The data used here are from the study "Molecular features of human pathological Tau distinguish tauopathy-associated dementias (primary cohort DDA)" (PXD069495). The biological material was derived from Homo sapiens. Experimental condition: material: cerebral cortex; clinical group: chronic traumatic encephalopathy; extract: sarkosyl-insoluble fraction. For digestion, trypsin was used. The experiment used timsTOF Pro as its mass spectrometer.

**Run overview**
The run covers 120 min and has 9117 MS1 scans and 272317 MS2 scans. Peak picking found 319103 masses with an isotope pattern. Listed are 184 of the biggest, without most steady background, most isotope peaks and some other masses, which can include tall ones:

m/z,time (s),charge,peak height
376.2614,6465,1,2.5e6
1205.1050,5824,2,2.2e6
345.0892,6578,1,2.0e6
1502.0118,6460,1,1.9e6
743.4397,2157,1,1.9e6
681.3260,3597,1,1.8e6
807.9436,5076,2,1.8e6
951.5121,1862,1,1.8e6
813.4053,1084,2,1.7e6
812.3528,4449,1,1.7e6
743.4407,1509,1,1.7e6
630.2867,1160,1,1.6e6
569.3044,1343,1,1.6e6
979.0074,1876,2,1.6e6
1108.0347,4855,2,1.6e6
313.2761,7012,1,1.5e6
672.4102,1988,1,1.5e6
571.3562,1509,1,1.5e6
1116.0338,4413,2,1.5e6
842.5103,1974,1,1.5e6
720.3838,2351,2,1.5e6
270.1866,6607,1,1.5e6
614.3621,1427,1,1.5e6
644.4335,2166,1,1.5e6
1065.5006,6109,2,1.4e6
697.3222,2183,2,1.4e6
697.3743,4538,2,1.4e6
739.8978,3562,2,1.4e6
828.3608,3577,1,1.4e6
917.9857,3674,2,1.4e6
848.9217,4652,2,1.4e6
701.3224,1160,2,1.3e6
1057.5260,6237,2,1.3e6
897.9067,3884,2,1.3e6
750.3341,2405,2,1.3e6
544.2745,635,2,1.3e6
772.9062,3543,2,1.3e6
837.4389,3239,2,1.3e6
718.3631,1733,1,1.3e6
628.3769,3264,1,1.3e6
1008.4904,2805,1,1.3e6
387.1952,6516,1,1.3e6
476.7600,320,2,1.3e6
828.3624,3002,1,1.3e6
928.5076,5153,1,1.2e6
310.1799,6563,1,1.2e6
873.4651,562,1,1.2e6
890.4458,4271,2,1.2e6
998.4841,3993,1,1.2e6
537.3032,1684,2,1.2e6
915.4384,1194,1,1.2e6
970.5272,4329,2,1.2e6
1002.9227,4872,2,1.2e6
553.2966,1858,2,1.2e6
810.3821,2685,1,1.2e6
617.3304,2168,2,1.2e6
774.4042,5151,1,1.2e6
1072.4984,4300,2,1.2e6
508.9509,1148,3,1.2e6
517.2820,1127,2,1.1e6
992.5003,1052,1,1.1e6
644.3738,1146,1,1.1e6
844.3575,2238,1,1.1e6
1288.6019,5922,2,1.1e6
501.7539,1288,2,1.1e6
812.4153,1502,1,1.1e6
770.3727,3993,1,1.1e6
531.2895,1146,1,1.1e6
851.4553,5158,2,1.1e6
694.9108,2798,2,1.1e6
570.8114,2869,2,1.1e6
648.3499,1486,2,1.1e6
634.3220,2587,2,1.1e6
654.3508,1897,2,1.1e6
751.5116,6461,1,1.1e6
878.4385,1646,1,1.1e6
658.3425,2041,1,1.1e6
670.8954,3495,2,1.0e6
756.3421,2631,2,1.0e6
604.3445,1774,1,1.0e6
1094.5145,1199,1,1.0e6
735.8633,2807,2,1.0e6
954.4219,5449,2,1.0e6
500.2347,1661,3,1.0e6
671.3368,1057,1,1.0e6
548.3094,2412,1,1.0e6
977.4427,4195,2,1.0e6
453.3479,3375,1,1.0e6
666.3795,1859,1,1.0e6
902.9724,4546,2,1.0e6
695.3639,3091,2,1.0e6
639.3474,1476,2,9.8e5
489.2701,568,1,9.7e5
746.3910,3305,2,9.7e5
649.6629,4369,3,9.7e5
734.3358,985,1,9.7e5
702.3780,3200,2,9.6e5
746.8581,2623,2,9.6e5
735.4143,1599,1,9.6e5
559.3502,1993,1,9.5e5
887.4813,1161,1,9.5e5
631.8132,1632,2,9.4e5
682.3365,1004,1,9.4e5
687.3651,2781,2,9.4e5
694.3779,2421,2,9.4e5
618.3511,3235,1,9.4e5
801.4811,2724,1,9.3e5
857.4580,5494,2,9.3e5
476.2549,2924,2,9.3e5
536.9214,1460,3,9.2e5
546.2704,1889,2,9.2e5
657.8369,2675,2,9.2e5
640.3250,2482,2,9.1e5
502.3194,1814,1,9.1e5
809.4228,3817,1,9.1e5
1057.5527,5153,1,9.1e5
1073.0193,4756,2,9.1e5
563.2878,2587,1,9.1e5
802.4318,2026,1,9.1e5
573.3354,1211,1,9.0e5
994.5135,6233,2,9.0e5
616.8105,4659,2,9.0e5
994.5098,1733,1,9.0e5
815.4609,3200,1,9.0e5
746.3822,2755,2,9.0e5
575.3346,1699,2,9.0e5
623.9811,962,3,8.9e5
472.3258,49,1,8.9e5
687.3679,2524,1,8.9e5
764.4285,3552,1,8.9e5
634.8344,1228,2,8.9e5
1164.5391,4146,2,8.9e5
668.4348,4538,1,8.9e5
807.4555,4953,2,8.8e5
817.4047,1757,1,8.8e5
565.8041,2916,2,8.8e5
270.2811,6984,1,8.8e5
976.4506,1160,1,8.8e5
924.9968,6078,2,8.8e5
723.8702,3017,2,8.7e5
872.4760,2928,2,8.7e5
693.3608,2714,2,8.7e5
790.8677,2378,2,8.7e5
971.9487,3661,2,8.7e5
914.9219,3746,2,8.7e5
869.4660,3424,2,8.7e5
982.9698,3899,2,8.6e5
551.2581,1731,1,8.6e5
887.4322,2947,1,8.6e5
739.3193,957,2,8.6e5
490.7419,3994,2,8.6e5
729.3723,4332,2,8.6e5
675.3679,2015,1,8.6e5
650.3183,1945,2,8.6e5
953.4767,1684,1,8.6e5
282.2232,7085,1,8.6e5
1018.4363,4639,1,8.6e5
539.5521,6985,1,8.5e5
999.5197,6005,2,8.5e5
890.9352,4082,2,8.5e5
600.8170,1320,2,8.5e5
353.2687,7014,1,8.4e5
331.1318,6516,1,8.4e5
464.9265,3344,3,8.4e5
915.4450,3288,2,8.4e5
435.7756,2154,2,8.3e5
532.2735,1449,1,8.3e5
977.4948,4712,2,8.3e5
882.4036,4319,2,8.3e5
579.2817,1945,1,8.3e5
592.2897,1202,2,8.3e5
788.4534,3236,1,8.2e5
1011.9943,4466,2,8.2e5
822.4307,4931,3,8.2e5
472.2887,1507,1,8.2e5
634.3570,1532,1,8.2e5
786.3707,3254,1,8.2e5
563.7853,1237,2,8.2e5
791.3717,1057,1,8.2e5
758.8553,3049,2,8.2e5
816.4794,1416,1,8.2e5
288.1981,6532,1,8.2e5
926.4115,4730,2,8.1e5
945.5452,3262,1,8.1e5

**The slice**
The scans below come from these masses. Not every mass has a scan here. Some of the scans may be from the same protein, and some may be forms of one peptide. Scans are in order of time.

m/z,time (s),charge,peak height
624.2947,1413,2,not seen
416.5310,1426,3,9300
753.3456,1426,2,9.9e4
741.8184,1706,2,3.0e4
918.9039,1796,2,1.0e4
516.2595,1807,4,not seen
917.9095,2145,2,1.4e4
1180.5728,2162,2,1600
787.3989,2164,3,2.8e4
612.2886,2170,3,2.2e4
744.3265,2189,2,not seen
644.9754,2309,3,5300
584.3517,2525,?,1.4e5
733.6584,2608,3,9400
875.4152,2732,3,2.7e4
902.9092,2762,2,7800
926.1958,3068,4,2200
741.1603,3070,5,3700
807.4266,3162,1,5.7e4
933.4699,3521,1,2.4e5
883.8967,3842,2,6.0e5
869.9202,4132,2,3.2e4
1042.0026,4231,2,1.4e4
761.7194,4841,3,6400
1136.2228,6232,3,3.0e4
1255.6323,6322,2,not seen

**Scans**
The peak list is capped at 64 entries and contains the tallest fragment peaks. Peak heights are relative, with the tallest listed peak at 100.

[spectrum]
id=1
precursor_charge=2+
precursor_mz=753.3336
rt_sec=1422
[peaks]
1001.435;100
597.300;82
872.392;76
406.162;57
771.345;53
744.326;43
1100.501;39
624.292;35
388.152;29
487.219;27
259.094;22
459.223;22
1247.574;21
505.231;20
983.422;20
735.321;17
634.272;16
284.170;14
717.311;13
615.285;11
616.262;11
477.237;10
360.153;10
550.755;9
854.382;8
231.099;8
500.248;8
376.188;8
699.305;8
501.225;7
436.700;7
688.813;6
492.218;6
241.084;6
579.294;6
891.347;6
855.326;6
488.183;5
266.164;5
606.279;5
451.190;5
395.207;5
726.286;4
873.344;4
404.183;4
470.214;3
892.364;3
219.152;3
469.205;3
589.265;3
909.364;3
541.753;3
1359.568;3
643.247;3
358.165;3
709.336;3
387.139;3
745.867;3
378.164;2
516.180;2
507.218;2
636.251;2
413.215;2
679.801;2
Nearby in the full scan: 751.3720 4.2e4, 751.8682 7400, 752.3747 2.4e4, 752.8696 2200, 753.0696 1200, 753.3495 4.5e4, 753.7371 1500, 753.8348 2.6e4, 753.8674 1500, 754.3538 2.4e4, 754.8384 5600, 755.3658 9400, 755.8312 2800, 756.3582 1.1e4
Annotation: 284.17 y2 +HK; 413.22 y3 +E; 500.25 y4 +S; 597.30 y5 +P; 771.35 y6 +C[+71.0371]; 872.39 y7 +T; 436.70 y7++; 1001.44 y8 +E; 501.23 y8++; 1100.50 y9 +V; 550.76 y9++; 1247.57 y10 +F; 624.29 y10++; 688.81 y11++ +E; 259.09 b2 +EE; 406.16 b3 +F; 505.23 b4 +V; 634.27 b5 +E; 735.32 b6 +T; 909.36 b7 +C[+71.0371]; 1359.57 b11; 266.16 y2-H2O; 395.21 y3-H2O; 579.29 y5-H2O; 854.38 y7-H2O; 983.42 y8-H2O; 492.22 y8-H2O++; 541.75 y9-H2O++; 615.29 y10-H2O++; 679.80 y11-H2O++; 241.08 b2-H2O; 388.15 b3-H2O; 487.22 b4-H2O; 616.26 b5-H2O; 717.31 b6-H2O; 891.35 b7-H2O; 231.10 a2; 378.16 a3; 477.24 a4; 606.28 a5; 744.33 prec-H2O++; 376.19 int. EFV; 488.18 int. C[+71.0371]PSE
Proposed peptides:
#1 EEFVETC[+71.0371]PSEHK, probability 0.99
Source protein: Microtubule-associated protein 2 (MAP2, P11137)

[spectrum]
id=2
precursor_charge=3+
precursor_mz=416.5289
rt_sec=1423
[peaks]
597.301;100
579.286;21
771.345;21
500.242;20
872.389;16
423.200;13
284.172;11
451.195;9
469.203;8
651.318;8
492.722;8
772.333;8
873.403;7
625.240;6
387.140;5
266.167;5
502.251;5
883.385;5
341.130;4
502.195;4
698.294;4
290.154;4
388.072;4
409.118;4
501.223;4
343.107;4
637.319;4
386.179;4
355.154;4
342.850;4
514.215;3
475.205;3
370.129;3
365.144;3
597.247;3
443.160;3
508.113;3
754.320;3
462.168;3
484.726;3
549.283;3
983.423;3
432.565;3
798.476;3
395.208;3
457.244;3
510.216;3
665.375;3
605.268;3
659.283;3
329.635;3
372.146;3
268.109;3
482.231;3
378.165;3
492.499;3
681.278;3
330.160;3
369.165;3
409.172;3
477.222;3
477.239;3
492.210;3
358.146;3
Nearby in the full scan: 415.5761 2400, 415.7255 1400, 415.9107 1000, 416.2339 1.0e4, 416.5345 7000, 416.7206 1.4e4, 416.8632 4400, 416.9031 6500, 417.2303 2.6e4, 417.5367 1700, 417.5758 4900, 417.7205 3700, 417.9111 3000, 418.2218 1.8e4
Compared with scan 1, this peptide measures about 258.09 Da lighter. The two peak together, so the shorter may have broken off the longer in the ion source. Recurring here: that scan's y2, y4, y5, y6, y7 and y8++. Shifted by that mass: scan 1's b6 to 477.24 (b4 here).
Annotation: 284.17 y2 +HK; 500.24 y4 +SE; 597.30 y5 +P; 771.35 y6 +C[+71.0371]; 386.18 y6++; 872.39 y7 +T; 501.22 y8++ +E; 477.24 b4; 395.21 y3-H2O; 482.23 y4-H2O; 579.29 y5-H2O; 754.32 y6-NH3; 983.42 y8-H2O; 492.21 y8-H2O++; 451.20 int. PSEH; 502.20 int. ETC[+71.0371]P
Proposed peptides:
#1 FVETC[+71.0371]PSEHK, probability 0.99
Source protein: Microtubule-associated protein 2 (MAP2, P11137)

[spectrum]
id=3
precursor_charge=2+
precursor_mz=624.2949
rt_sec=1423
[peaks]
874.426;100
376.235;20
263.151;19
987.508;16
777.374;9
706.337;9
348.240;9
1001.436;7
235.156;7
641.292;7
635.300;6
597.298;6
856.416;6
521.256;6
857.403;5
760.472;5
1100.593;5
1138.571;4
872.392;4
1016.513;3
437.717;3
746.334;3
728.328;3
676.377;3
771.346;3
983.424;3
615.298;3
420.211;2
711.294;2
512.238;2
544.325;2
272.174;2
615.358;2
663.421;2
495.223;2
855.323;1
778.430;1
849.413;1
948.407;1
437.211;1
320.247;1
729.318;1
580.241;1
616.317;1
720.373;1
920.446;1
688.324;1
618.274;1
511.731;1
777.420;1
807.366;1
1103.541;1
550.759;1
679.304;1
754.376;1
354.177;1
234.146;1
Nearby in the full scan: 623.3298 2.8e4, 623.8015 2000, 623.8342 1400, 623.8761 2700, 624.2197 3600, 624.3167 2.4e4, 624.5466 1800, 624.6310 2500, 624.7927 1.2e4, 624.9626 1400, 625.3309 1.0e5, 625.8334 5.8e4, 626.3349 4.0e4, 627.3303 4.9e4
The same neutral mass as scan 2, at another charge and at about the same time. Shared peaks include scan 2's y5, y6 and y7.
Annotation: 597.30 y5; 771.35 y6 +C[+71.0371]; 872.39 y7 +T; 1001.44 y8 +E; 550.76 y9++ +V; 983.42 y8-H2O
Proposed peptides:
#1 FVETC[+71.0371]PSEHK, probability 0.90
Source protein: Microtubule-associated protein 2 (MAP2, P11137)

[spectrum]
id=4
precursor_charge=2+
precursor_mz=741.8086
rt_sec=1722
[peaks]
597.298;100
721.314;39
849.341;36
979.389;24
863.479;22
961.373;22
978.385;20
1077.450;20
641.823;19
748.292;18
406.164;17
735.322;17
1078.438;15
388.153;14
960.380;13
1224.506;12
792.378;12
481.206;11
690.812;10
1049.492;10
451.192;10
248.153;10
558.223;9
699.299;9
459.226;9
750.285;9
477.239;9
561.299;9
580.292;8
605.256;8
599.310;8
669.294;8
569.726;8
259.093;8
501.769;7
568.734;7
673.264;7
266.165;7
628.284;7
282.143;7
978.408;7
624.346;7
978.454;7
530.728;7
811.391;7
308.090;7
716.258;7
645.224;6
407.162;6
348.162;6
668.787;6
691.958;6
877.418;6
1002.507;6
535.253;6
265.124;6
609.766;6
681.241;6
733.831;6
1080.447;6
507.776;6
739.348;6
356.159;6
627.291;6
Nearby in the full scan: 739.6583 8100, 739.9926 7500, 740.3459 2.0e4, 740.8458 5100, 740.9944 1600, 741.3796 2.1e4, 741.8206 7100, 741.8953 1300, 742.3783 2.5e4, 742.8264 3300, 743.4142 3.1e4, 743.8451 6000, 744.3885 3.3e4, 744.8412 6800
Against scan 1, this peptide measures about 23.05 Da lighter. Recurring here: that scan's b2, b3, b6 and y5. Moved by the same mass: scan 1's y6 to 748.29, y7 to 849.34, y8 to 978.39, y9 to 1077.45.
Annotation: 597.30 y5; 748.29 y6 +C[+47.9847]; 849.34 y7 +T; 978.39 y8 +E; 1077.45 y9 +V; 259.09 b2 +EE; 406.16 b3 +F; 735.32 b6 +VET; 960.38 y8-H2O; 388.15 b3-H2O; 451.19 int. PSEH
Proposed peptides:
#1 EEFVETC[+47.9847]PSEHK, probability 0.90
Source protein: Microtubule-associated protein 2 (MAP2, P11137)

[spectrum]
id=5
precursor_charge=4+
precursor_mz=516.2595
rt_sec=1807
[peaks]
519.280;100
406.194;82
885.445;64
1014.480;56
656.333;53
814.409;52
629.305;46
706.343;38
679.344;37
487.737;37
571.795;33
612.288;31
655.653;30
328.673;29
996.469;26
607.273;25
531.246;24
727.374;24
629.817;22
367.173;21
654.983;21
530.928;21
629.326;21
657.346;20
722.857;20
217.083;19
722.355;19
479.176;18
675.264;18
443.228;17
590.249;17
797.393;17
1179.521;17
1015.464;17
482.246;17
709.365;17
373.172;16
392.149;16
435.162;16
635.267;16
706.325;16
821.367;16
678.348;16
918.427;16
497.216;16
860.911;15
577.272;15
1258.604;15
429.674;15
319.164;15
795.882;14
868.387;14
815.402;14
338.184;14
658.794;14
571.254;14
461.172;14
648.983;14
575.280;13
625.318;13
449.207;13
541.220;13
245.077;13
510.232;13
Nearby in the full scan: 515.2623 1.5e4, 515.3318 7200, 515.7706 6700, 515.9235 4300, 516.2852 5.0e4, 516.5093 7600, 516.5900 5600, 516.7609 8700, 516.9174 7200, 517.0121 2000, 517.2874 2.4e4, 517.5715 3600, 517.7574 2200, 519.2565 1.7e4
Annotation: 319.16 y3 +GDK; 406.19 y4 +S; 519.28 y5 +I; 656.33 y6 +H; 328.67 y6++; 727.37 y7 +A; 814.41 y8 +S; 885.45 y9 +A; 443.23 y9++; 1014.48 y10 +E; 571.80 y11++ +K; 629.31 y12++ +D; 722.36 y14++ +SV; 795.88 y15++ +F; 530.93 y15+++; 612.29 y17+++ +DE; 654.98 y18+++ +K; 706.34 b6; 709.37 y7-H2O; 797.39 y8-NH3; 996.47 y10-H2O; 678.35 a6; 217.08 int. DE-CO; 245.08 int. DE; 338.18 int. HIS; 367.17 int. ASAH; 373.17 int. KDE; 392.15 int. DEF; 449.21 int. FSVD; 479.18 int. DEFS; 722.86 y14++ isotope
Proposed peptides:
#1 VKDEFSVDKEASAHISGDK, probability 0.99
Source protein: Microtubule-associated protein 2 (MAP2, P11137)

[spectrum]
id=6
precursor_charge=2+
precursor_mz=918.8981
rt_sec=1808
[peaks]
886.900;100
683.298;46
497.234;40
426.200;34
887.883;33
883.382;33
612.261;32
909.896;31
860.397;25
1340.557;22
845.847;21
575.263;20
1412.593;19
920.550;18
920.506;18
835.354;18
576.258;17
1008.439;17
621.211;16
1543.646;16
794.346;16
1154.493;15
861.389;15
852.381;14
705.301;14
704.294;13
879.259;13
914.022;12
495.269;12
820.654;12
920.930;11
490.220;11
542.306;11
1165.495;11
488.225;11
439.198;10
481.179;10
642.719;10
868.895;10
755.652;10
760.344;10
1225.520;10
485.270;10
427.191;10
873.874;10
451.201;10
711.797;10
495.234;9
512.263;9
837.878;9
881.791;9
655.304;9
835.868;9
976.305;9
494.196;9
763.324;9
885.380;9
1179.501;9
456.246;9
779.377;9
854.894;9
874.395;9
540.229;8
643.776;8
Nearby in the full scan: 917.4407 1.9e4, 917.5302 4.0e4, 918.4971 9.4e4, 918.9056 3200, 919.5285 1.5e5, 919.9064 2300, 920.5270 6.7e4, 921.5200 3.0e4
Annotation: 488.23 y4; 575.26 y5 +S; 704.29 y6 +E; 860.40 y8 +GV; 1154.49 y10 +FM[+15.9949]; 1225.52 y11 +A; 1340.56 y12 +D; 883.38 y16++; 426.20 b4; 497.23 b5 +A; 612.26 b6 +D; 683.30 b7 +A; 1543.65 b15; 845.85 b16++ +M[+15.9949]; 763.32 b15-H2O++; 655.30 a7; 886.90 prec-CH4SO++; 909.90 prec-H2O++; 451.20 int. FM[+15.9949]GV
Proposed peptides:
#1 APQEADAFM[+15.9949]GVESGHM[+15.9949]K, probability 0.99
Source protein: Microtubule-associated protein 2 (MAP2, P11137)

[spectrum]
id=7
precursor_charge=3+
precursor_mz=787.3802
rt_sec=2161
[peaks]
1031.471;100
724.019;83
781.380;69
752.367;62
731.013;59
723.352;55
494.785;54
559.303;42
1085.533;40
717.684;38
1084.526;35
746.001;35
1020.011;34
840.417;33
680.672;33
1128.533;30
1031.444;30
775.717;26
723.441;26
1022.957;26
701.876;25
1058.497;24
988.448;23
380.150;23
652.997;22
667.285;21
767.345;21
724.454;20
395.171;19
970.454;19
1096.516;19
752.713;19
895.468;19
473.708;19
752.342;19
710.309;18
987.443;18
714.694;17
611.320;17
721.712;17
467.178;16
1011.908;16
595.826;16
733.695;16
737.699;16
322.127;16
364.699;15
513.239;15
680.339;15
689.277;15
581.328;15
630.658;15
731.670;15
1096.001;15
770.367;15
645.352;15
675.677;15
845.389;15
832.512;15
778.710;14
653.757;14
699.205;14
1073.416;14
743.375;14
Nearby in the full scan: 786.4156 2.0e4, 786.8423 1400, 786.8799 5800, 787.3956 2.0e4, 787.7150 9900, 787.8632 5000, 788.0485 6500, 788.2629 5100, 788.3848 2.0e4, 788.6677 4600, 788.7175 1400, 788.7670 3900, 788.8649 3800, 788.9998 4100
Annotation: 322.13 y3 +ESS; 1073.42 y9; 1031.47 y18++; 723.44 b7; 494.79 b9++ +HQ; 559.30 b10++ +E; 701.88 b13++ +AVD; 1020.01 b18++; 1084.53 b19++ +E; 467.18 y4-H2O; 1022.96 y18-NH3++; 781.38 prec-H2O+++; 395.17 int. HQE
Proposed peptides:
#1 VAKPDLVHQEAVDKEESYESS, probability 0.90
Source protein: Microtubule-associated protein 2 (MAP2, P11137)

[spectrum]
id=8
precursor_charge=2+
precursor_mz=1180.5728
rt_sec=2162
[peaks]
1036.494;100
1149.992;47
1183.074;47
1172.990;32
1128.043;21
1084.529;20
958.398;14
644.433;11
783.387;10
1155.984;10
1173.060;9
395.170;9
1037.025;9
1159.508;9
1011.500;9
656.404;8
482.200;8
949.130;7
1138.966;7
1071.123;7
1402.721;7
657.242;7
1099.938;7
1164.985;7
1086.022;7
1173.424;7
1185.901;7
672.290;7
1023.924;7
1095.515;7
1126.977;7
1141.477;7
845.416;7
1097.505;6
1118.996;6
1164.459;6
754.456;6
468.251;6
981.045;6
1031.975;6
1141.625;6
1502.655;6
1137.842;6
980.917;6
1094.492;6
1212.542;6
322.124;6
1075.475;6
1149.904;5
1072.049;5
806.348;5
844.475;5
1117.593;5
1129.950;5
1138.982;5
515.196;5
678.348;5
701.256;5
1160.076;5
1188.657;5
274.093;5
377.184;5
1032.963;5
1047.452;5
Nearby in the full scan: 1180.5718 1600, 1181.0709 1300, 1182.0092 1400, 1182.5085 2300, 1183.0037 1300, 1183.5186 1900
Annotation: 322.12 y3 +ESS; 701.26 y6 +ESY; 958.40 y8 +KE; 1095.52 y19++; 1117.59 b10; 1402.72 b13 +AVD; 1084.53 b19++; 1128.04 b20++ +S; 1011.50 b18-NH3++
Proposed peptides:
#1 VAKPDLVHQEAVDKEESYESS, probability 0.80
Source protein: Microtubule-associated protein 2 (MAP2, P11137), if the peptide is right

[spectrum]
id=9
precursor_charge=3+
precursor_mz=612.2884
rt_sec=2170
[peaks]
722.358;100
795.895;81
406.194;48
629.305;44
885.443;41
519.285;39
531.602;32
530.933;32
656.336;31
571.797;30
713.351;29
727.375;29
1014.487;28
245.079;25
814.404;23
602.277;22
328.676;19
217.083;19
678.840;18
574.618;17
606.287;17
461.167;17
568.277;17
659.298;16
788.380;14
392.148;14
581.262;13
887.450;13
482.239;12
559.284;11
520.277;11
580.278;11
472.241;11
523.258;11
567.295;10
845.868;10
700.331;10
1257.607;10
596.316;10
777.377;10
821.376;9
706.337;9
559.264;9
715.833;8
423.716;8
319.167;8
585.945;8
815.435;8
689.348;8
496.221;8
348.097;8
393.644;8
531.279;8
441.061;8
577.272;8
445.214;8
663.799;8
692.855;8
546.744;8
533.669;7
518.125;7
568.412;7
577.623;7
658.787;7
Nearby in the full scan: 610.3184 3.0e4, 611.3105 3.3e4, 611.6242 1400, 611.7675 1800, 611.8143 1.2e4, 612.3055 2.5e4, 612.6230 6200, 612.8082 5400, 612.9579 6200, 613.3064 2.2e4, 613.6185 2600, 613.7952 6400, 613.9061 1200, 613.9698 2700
Relative to scan 5, the neutral mass is about 227.17 Da lighter. Shared peaks include scan 5's y8, y9, y10, y11++, y12++, y14++, y15++ and y15+++.
Annotation: 319.17 y3 +GDK; 406.19 y4 +S; 519.29 y5 +I; 656.34 y6 +H; 328.68 y6++; 727.38 y7 +A; 814.40 y8 +S; 885.44 y9 +A; 1014.49 y10 +E; 571.80 y11++ +K; 1257.61 y12 +D; 629.31 y12++; 678.84 y13++ +V; 722.36 y14++ +S; 795.90 y15++ +F; 530.93 y15+++; 245.08 b2 +DE; 392.15 b3 +F; 821.38 b7; 658.79 b12++; 713.35 y14-H2O++; 461.17 b4-H2O; 581.26 b11-H2O++; 706.34 b13-H2O++; 217.08 a2; 606.29 prec-H2O+++; 472.24 int. VDKE
Proposed peptides:
#1 DEFSVDKEASAHISGDK, probability 0.99
Source protein: Microtubule-associated protein 2 (MAP2, P11137)

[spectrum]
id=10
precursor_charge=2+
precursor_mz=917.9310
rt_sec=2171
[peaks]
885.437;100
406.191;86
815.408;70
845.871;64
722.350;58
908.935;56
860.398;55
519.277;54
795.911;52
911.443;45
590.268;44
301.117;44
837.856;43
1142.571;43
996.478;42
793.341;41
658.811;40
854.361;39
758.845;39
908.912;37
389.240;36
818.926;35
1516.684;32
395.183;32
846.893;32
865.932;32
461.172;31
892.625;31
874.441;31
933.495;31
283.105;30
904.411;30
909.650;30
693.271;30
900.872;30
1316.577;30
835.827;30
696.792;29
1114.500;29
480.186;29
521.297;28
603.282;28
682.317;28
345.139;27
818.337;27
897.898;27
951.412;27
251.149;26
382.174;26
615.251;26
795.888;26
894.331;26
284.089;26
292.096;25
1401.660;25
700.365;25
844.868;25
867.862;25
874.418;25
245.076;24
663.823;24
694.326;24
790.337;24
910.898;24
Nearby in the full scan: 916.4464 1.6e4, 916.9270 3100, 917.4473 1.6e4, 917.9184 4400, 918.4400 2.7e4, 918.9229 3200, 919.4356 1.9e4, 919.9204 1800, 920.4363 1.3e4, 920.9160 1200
Same neutral mass as scan 9, at another charge and at about the same time. Recurring here: that scan's b2, y4, y5, y9, y14++ and y15++.
Annotation: 406.19 y4; 519.28 y5 +I; 885.44 y9; 1142.57 y11 +KE; 722.35 y14++ +SVD; 795.89 y15++ +F; 860.40 y16++ +E; 245.08 b2 +DE; 693.27 b6; 590.27 b11++; 1316.58 b12 +H; 1516.68 b14 +IS; 758.85 b14++; 844.87 b16++ +GD; 996.48 y10-H2O; 461.17 b4-H2O; 908.91 prec-H2O++
Proposed peptides:
#1 DEFSVDKEASAHISGDK, probability 0.99
Source protein: Microtubule-associated protein 2 (MAP2, P11137)

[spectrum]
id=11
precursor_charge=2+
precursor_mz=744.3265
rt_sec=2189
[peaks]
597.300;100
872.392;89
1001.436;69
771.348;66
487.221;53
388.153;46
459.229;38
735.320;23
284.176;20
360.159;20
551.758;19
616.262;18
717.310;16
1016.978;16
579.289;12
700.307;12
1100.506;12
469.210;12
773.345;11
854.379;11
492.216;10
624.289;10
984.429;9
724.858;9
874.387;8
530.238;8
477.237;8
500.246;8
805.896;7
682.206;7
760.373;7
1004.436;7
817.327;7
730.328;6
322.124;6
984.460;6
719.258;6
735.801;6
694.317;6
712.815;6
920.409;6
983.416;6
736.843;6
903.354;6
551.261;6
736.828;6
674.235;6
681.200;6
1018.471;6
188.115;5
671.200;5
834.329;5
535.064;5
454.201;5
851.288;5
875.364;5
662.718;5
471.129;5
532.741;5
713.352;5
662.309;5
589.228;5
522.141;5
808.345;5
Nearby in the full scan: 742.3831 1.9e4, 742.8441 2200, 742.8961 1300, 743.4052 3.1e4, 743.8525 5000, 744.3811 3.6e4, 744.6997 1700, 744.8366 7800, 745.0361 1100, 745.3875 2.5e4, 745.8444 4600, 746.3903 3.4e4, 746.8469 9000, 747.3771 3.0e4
Compared with scan 1, this peptide measures about 18.01 Da lighter. Shared peaks include scan 1's y2, y4, y5, y6, y7, y8, y9 and y10++. Moved by the same mass: that scan's b3 to 388.15, b4 to 487.22, b5 to 616.26, b6 to 717.31.
Annotation: 284.18 y2 +HK; 500.25 y4 +SE; 597.30 y5 +P; 771.35 y6 +C[+71.0371]; 872.39 y7 +T; 1001.44 y8 +E; 1100.51 y9 +V; 624.29 y10++ +F; 388.15 b3 +[-18.0106]-EEF; 487.22 b4 +V; 616.26 b5 +E; 717.31 b6 +T; 579.29 y5-H2O; 854.38 y7-H2O; 983.42 y8-H2O; 492.22 y8-H2O++; 469.21 b4-H2O; 360.16 a3; 735.32 prec-H2O++; 477.24 int. FVET
Proposed peptides:
#1 [-18.0106]-EEFVETC[+71.0371]PSEHK, probability 0.75
Source protein: Microtubule-associated protein 2 (MAP2, P11137), if the peptide is right

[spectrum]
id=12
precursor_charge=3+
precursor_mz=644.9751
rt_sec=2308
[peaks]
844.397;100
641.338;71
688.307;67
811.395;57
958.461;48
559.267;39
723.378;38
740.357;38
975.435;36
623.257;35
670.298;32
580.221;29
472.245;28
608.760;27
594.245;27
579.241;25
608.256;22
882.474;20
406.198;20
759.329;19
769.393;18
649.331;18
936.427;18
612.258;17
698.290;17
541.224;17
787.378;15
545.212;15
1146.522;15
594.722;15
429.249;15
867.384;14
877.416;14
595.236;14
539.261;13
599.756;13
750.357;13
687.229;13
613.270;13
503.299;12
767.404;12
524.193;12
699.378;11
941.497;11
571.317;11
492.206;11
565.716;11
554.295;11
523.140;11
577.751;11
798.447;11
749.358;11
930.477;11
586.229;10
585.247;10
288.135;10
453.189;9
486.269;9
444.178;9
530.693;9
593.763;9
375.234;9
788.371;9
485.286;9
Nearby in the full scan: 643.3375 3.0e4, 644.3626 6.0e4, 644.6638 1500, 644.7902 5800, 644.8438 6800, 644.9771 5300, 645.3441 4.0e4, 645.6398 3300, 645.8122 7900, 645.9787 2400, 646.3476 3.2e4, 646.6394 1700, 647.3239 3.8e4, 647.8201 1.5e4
Annotation: 559.27 y5; 688.31 y6 +E; 787.38 y7 +V; 844.40 y8 +G; 975.44 y9 +M; 867.38 y16++; 554.30 b5; 740.36 b7 +AD; 811.40 b8 +A; 406.20 b8++; 958.46 b9 +F; 1146.52 b11 +MG; 670.30 y6-H2O; 288.14 int. MGV; 541.22 int. PQEAD; 612.26 int. PQEADA
Proposed peptides:
#1 KAPQEADAFMGVESGHMK, probability 0.99
Source protein: Microtubule-associated protein 2 (MAP2, P11137)

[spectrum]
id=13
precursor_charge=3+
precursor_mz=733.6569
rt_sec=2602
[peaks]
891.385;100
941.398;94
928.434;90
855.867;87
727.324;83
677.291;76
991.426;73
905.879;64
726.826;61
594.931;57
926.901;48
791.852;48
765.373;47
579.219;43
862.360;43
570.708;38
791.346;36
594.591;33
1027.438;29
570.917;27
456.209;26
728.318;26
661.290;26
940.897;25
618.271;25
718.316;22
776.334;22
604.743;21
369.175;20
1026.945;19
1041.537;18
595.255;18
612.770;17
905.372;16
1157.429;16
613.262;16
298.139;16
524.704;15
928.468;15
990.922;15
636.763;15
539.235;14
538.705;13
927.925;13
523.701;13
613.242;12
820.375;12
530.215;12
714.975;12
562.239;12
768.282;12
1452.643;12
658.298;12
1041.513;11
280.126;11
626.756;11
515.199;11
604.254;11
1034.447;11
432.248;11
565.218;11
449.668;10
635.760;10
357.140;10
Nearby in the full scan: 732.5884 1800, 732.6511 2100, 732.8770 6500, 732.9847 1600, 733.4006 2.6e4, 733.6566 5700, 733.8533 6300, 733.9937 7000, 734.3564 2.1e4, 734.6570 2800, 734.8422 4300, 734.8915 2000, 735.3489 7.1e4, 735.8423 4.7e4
Annotation: 618.27 y6; 539.24 b9++; 612.77 b10++ +F; 677.29 b11++ +E; 1452.64 b12 +V; 726.83 b12++; 791.35 b13++ +E; 855.87 b14++ +E; 891.39 b15++ +A; 926.90 b16++ +A; 991.43 b17++ +E; 1026.95 b18++ +A; 604.25 b10-NH3++; 718.32 b12-NH3++; 727.32 b12++ isotope; 791.85 b13++ isotope; 1027.44 b18++ isotope
Proposed peptides:
#1 RPSPHDEEEFEVEEAAEAQ, probability 0.99
Source protein: Microtubule-associated protein 2 (MAP2, P11137)

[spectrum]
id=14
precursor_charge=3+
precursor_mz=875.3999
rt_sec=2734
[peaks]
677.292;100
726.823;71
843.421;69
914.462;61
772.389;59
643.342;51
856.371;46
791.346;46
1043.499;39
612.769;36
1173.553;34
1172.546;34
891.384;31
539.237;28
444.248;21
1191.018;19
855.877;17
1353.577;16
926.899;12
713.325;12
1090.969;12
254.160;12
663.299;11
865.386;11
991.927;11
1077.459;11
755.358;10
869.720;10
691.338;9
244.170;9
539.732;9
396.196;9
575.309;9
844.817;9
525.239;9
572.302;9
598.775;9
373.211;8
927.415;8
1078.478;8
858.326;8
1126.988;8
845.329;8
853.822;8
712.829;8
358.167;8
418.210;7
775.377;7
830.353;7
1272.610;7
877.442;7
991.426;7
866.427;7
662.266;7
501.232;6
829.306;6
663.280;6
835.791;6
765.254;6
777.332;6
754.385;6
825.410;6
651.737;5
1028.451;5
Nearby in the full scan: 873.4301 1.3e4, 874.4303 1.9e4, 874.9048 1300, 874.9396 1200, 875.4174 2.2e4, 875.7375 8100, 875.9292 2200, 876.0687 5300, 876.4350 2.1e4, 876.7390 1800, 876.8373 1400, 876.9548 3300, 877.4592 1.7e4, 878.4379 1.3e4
Relative to scan 13, this peptide measures about 425.23 Da heavier. The peaks in common include that scan's b10++, b11++, b12++, b13++, b14++, b15++, b16++ and b17++. Moved by the same mass: that scan's y6 to 1043.50 (y10 here).
Annotation: 244.17 y2 +PK; 373.21 y3 +E; 444.25 y4 +A; 572.30 y5 +Q; 643.34 y6 +A; 772.39 y7 +E; 843.42 y8 +A; 914.46 y9 +A; 1043.50 y10 +E; 1172.55 y11 +E; 254.16 b2 +RP; 575.31 b5 +SPH; 1077.46 b9; 539.24 b9++; 612.77 b10++ +F; 1353.58 b11 +E; 677.29 b11++; 726.82 b12++ +V; 791.35 b13++ +E; 855.88 b14++ +E; 891.38 b15++ +A; 926.90 b16++ +A; 991.43 b17++ +E; 1090.97 b19++ +AQ; 1191.02 b21++ +AE; 754.39 y7-H2O; 755.36 y7-NH3; 825.41 y8-H2O; 869.72 prec-NH3+++; 663.28 int. PSPHDE; 991.93 b17++ isotope; 1173.55 y11 isotope
Proposed peptides:
#1 RPSPHDEEEFEVEEAAEAQAEPK, probability 0.99
Source protein: Microtubule-associated protein 2 (MAP2, P11137)

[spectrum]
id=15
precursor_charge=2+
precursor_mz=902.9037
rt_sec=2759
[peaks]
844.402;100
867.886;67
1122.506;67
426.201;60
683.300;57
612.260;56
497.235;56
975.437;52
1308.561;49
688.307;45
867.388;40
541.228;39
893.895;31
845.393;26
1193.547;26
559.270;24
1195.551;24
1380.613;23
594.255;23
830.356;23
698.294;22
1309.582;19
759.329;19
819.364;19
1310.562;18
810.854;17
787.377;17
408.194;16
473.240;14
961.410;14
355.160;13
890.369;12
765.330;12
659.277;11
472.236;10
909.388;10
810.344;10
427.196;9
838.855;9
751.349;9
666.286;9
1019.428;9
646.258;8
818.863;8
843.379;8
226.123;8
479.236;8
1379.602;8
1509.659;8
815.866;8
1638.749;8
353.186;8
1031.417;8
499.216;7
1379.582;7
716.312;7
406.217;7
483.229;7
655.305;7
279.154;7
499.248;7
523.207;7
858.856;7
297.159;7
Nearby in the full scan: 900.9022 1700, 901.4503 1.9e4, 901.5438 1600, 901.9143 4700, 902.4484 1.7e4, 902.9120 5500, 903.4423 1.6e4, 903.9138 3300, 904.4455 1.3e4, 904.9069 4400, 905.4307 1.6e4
Against scan 6, this peptide measures about 31.99 Da lighter. Recurring here: scan 6's b4, b5, b6 and b7. Shifted by that mass, divided by the ion's charge: that scan's y10 to 1122.51, y11 to 1193.55, y12 to 1308.56, y16++ to 867.39.
Annotation: 472.24 y4; 559.27 y5 +S; 688.31 y6 +E; 787.38 y7 +V; 844.40 y8 +G; 975.44 y9 +M; 1122.51 y10 +F; 1193.55 y11 +A; 1308.56 y12 +D; 1379.60 y13 +A; 818.86 y15++ +QE; 867.39 y16++ +P; 297.16 b3 +APQ; 426.20 b4 +E; 497.24 b5 +A; 612.26 b6 +D; 683.30 b7 +A; 830.36 b8 +F; 961.41 b9 +M; 810.34 y15-NH3++; 858.86 y16-NH3++; 408.19 b4-H2O; 594.26 b6-H2O; 666.29 b7-NH3; 1509.66 b15-H2O; 655.31 a7; 893.90 prec-H2O++; 355.16 int. PQE; 541.23 int. PQEAD; 867.89 y16++ isotope
Proposed peptides:
#1 APQEADAFMGVESGHMK, probability 0.99
Source protein: Microtubule-associated protein 2 (MAP2, P11137)

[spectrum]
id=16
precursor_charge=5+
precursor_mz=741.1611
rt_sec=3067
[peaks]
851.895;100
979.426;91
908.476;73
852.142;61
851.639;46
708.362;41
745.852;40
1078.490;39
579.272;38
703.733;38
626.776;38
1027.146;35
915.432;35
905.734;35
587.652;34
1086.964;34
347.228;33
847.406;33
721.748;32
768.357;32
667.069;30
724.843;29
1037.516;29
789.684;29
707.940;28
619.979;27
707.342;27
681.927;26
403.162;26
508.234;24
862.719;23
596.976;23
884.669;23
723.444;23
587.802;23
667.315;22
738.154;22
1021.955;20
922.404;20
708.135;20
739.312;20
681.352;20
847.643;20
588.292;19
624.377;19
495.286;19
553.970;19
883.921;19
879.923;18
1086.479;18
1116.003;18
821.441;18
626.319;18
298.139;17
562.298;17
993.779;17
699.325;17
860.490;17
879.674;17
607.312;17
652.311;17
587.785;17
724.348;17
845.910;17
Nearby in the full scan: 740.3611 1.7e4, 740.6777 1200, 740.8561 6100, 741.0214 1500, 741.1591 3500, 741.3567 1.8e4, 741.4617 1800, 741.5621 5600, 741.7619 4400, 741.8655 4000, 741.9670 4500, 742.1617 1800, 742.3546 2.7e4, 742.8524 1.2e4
Annotation: 347.23 y3 +SLK; 607.31 y5 +ME; 708.36 y6 +T; 821.44 y7 +L; 908.48 y8 +S; 1037.52 y9 +E; 587.79 y10++ +H; 652.31 y11++ +E; 724.35 y13++ +SG; 1021.96 y18++; 1086.48 y19++ +E; 993.78 y26+++; 624.38 b6; 723.44 b7 +V; 860.49 b8 +H; 553.97 b15+++; 596.98 b16+++ +E; 579.27 y10-NH3++; 562.30 int. PDLVH; 588.29 y10++ isotope
Proposed peptides:
#1 VAKPDLVHQEAVDKEESYESSGEHESLTMESLK, probability 0.90
Source protein: Microtubule-associated protein 2 (MAP2, P11137)

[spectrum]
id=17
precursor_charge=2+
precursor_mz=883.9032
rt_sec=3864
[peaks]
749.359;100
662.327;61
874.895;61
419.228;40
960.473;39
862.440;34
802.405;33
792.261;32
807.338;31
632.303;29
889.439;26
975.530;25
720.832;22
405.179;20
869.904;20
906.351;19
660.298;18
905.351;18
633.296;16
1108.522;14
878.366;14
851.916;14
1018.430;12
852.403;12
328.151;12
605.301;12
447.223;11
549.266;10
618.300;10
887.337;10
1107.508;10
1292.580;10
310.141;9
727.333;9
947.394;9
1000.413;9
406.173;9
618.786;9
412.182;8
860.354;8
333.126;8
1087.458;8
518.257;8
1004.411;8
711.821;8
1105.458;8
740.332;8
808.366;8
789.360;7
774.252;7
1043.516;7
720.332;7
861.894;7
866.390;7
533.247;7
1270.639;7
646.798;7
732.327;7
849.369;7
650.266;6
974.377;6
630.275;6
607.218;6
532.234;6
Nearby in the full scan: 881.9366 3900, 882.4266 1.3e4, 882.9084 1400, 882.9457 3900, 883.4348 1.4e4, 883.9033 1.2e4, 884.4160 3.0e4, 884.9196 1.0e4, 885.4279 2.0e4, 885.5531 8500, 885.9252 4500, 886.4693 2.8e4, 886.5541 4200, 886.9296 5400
Annotation: 405.18 y3 +DDR; 518.26 y4 +I; 632.30 y5 +N; 802.41 y7 +GL; 889.44 y8 +S; 960.47 y9 +A; 807.34 b7; 878.37 b8 +A; 860.35 b8-H2O; 947.39 b9-H2O; 1004.41 b10-H2O; 874.90 prec-H2O++
Proposed peptides:
#1 [+27.9949]-ISDFGQMASGLNIDDR, probability 0.15
#2 IS[+27.9949]DFGQMASGLNIDDR, probability 0.15
Too few site-determining ions to place the modification firmly.
Source protein: Microtubule-associated protein 2 (MAP2, P11137), if the peptide is right

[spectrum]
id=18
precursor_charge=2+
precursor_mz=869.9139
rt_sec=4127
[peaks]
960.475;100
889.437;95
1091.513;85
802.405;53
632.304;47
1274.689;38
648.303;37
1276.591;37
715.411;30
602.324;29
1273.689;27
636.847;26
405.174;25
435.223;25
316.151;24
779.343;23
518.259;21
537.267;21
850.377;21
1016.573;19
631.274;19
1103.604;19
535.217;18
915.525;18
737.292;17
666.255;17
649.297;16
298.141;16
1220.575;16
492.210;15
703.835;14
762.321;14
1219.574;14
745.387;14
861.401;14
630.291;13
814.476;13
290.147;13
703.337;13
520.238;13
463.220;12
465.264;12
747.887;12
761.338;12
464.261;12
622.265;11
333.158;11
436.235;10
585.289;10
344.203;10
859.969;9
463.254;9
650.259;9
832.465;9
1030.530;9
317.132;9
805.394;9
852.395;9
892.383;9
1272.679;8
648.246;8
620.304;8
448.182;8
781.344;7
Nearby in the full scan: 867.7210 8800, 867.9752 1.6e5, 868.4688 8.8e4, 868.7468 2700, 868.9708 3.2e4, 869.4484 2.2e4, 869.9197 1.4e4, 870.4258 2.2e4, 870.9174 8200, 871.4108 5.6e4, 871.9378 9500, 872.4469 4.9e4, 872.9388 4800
Annotation: 290.15 y2 +DR; 405.17 y3 +D; 518.26 y4 +I; 632.30 y5 +N; 745.39 y6 +L; 802.41 y7 +G; 889.44 y8 +S; 960.48 y9 +A; 1091.51 y10 +M; 1219.57 y11 +Q; 1276.59 y12 +G; 316.15 b3 +ISD; 463.22 b4 +F; 520.24 b5 +G; 648.30 b6 +Q; 779.34 b7 +M; 850.38 b8 +A; 703.34 y13-H2O++; 703.84 y13-NH3++; 298.14 b3-H2O; 630.29 b6-H2O; 631.27 b6-NH3; 761.34 b7-H2O; 762.32 b7-NH3; 435.22 a4; 620.30 a6; 861.40 prec-NH3++; 333.16 int. FGQ; 448.18 int. DFGQ; 1220.58 y11 isotope
Proposed peptides:
#1 ISDFGQMASGLNIDDR, probability 0.99
Source protein: Microtubule-associated protein 2 (MAP2, P11137)

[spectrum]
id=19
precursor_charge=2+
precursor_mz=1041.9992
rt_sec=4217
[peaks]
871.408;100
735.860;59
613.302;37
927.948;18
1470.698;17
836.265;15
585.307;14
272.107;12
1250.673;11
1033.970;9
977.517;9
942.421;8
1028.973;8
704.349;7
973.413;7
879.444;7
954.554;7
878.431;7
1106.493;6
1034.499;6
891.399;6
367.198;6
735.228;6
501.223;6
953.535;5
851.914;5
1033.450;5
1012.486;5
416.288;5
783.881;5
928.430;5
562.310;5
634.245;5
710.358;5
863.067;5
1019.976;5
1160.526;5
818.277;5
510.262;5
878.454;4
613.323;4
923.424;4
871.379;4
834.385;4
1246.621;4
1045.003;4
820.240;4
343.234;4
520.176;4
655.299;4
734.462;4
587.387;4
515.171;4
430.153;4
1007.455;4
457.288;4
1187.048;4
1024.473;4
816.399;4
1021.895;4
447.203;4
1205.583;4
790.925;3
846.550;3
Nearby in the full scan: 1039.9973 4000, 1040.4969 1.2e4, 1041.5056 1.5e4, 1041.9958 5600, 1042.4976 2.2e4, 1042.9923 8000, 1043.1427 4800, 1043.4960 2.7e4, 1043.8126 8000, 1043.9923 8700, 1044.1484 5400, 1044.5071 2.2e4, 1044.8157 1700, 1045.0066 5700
Annotation: 704.35 y6; 1106.49 y10; 1205.58 y11 +V; 1470.70 y14 +PPA; 735.86 y14++; 871.41 y16++ +PC[+71.0371]; 927.95 y17++ +I; 613.30 b5; 710.36 b6 +P; 878.45 b8 +PA; 977.52 b9 +V; 501.22 y9-H2O++; 1246.62 b12-H2O; 585.31 a5; 272.11 int. PC[+71.0371]
Proposed peptides:
#1 VEIPC[+71.0371]PPAVSEADLATDER, probability 0.50
Source protein: Microtubule-associated protein 2 (MAP2, P11137), if the peptide is right

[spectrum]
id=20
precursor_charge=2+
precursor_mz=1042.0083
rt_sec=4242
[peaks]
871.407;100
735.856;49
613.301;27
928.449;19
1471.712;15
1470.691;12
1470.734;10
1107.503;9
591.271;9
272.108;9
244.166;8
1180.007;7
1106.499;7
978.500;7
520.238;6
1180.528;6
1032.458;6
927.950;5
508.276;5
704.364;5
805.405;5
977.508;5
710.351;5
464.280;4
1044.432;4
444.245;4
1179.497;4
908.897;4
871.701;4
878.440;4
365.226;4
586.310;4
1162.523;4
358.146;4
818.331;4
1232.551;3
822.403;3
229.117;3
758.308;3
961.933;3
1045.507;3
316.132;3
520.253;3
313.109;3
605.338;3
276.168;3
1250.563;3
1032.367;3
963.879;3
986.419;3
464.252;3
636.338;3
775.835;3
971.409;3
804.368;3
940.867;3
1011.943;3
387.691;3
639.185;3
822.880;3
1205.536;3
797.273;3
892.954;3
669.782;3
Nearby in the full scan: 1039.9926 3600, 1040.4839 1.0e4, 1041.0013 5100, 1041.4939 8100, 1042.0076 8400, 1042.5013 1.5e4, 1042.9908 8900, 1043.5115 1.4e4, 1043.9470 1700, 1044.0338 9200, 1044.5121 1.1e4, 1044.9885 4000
Annotation: 520.24 y4; 591.27 y5 +A; 704.36 y6 +L; 1106.50 y10; 1470.69 y14; 735.86 y14++; 822.88 y15++ +C[+71.0371]; 871.41 y16++ +P; 927.95 y17++ +I; 229.12 b2 +VE; 613.30 b5 +IPC[+71.0371]; 710.35 b6 +P; 878.44 b8 +PA; 977.51 b9 +V; 272.11 int. PC[+71.0371]; 1107.50 y10 isotope
Proposed peptides:
#1 VEIPC[+71.0371]PPAVSEADLATDER, probability 0.99
Source protein: Microtubule-associated protein 2 (MAP2, P11137)

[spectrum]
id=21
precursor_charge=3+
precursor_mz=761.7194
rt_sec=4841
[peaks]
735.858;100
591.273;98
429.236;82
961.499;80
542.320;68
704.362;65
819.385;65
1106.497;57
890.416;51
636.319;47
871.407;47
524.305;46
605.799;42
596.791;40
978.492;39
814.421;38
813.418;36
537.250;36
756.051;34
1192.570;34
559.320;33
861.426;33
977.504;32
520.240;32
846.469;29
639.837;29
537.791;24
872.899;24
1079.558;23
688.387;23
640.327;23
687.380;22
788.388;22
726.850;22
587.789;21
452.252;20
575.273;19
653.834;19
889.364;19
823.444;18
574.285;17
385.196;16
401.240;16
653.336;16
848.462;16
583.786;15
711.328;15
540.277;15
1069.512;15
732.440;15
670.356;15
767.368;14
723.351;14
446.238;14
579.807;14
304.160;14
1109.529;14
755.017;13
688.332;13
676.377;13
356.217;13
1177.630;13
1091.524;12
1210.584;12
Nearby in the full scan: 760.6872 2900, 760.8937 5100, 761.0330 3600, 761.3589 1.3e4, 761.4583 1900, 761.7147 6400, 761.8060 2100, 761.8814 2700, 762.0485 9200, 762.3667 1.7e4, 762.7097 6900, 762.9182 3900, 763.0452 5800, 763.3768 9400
Relative to scan 20, this peptide measures about 200.13 Da heavier. The peaks in common include scan 20's y4, y5, y6, y10, y14++ and y16++. Shifted by that mass: that scan's b5 to 813.42 (b7 here), b9 to 1177.63 (b11 here).
Annotation: 304.16 y2 +ER; 520.24 y4 +TD; 591.27 y5 +A; 704.36 y6 +L; 819.39 y7 +D; 890.42 y8 +A; 1106.50 y10 +SE; 735.86 y14++; 871.41 y16++ +PC[+71.0371]; 429.24 b4; 542.32 b5 +I; 813.42 b7 +PC[+71.0371]; 1177.63 b11; 726.85 y14-H2O++; 524.31 b5-H2O; 401.24 a4; 452.25 int. PPAVS; 537.25 int. PC[+71.0371]PPA; 636.32 int. PC[+71.0371]PPAV; 814.42 b7 isotope
Proposed peptides:
#1 LSVEIPC[+71.0371]PPAVSEADLATDER, probability 0.99
Source protein: Microtubule-associated protein 2 (MAP2, P11137)

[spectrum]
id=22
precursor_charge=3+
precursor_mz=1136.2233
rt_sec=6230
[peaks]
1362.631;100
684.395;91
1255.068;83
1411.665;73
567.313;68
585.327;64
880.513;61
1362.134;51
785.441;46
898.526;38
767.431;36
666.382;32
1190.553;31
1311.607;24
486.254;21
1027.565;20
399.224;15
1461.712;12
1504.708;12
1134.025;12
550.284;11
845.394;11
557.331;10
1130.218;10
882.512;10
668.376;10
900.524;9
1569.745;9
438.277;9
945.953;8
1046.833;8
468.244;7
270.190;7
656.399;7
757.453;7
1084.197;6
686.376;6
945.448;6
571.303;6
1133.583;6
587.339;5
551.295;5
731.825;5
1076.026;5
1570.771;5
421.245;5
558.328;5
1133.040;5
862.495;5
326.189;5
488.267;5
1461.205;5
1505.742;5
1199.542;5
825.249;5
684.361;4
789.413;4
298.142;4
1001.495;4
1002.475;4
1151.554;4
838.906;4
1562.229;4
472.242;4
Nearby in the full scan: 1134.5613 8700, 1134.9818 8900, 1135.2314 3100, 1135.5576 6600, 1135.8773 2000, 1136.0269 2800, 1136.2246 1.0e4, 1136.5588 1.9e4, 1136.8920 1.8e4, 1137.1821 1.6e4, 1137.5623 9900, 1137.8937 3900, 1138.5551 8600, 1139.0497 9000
Annotation: 731.83 y14++; 845.39 y16++ +VQ; 945.45 y18++ +TV; 1133.04 y21++ +DFI; 1190.55 y22++ +D; 1255.07 y23++ +E; 1311.61 y24++ +I; 1362.13 y25++ +T; 1411.67 y26++ +V; 1461.21 y27++ +V; 1504.71 y28++ +S; 1084.20 y30+++ +IE; 399.22 b4; 486.25 b5 +S; 585.33 b6 +V; 684.40 b7 +V; 785.44 b8 +T; 898.53 b9 +I; 1027.57 b10 +E; 468.24 b5-H2O; 567.31 b6-H2O; 666.38 b7-H2O; 767.43 b8-H2O; 880.51 b9-H2O; 557.33 a6; 656.40 a7; 1130.22 prec-H2O+++; 945.95 y18++ isotope; 1362.63 y25++ isotope; 1461.71 y27++ isotope
Proposed peptides:
#1 GVIESVVTIEDDFITVVQTTTDEGESGSHSVR, probability 0.90
Source protein: Microtubule-associated protein 2 (MAP2, P11137)

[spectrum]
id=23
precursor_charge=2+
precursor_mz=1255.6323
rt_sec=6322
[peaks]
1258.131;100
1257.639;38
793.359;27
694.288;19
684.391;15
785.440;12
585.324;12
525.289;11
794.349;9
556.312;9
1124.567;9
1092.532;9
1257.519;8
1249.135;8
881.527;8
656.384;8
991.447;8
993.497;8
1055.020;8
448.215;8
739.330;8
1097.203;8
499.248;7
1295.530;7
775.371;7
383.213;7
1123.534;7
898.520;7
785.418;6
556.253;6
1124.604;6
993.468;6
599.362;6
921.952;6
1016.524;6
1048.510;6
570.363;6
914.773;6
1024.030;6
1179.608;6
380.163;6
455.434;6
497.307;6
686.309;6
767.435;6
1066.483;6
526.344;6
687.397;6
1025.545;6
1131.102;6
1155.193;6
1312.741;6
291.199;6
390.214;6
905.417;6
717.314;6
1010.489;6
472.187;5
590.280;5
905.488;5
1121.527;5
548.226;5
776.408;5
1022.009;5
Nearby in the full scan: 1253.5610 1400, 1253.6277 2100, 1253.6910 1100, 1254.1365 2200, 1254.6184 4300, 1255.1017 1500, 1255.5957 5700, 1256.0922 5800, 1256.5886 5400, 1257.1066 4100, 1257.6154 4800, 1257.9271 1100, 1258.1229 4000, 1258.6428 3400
Relative to scan 22, the neutral mass is about 896.40 Da lighter. Shared peaks include that scan's b6, b7, b8 and b9.
Annotation: 694.29 y6; 793.36 y7 +V; 993.47 y9 +TV; 585.32 b6; 684.39 b7 +V; 785.44 b8 +T; 898.52 b9 +I; 548.23 y5-H2O; 767.44 b8-H2O
Proposed peptides:
#1 GVIESVVTIEDDFITVVQTTTDE, probability 0.90
Source protein: Microtubule-associated protein 2 (MAP2, P11137)

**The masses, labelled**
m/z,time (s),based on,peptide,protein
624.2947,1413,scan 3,FVETC[+71.0371]PSEHK,MAP2
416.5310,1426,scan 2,FVETC[+71.0371]PSEHK,MAP2
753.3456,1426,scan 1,EEFVETC[+71.0371]PSEHK,MAP2
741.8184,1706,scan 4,EEFVETC[+47.9847]PSEHK,MAP2
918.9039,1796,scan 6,APQEADAFM[+15.9949]GVESGHM[+15.9949]K,MAP2
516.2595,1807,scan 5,VKDEFSVDKEASAHISGDK,MAP2
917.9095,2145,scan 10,DEFSVDKEASAHISGDK,MAP2
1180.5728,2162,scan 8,VAKPDLVHQEAVDKEESYESS (uncertain),"MAP2, if the peptide is right"
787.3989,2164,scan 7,VAKPDLVHQEAVDKEESYESS,MAP2
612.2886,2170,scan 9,DEFSVDKEASAHISGDK,MAP2
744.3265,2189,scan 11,[-18.0106]-EEFVETC[+71.0371]PSEHK (uncertain),"MAP2, if the peptide is right"
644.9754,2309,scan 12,KAPQEADAFMGVESGHMK,MAP2
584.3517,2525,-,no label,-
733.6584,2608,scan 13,RPSPHDEEEFEVEEAAEAQ,MAP2
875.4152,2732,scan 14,RPSPHDEEEFEVEEAAEAQAEPK,MAP2
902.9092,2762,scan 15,APQEADAFMGVESGHMK,MAP2
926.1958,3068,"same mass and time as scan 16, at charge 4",VAKPDLVHQEAVDKEESYESSGEHESLTMESLK,MAP2
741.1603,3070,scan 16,VAKPDLVHQEAVDKEESYESSGEHESLTMESLK,MAP2
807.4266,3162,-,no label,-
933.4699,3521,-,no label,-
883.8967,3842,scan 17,[+27.9949]-ISDFGQMASGLNIDDR (only a guess),"MAP2, if the peptide is right"
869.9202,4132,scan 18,ISDFGQMASGLNIDDR,MAP2
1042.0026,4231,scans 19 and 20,VEIPC[+71.0371]PPAVSEADLATDER,MAP2
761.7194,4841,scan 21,LSVEIPC[+71.0371]PPAVSEADLATDER,MAP2
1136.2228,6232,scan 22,GVIESVVTIEDDFITVVQTTTDEGESGSHSVR,MAP2
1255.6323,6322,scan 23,GVIESVVTIEDDFITVVQTTTDE,MAP2

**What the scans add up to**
- Scans 1, 2, 3, 4, 5, 6, 7, 9, 10, 12, 13, 14, 15, 16, 18, 20, 21, 22 and 23: 15 peptides of Microtubule-associated protein 2 (MAP2, P11137). These scans cover residues 925-943, 1050-1065, 1083-1100, 1114-1146, 1169-1189, 1267-1310 and 1322-1344 of its 1827 residues. Scans 8, 11, 17 and 19 may belong here too.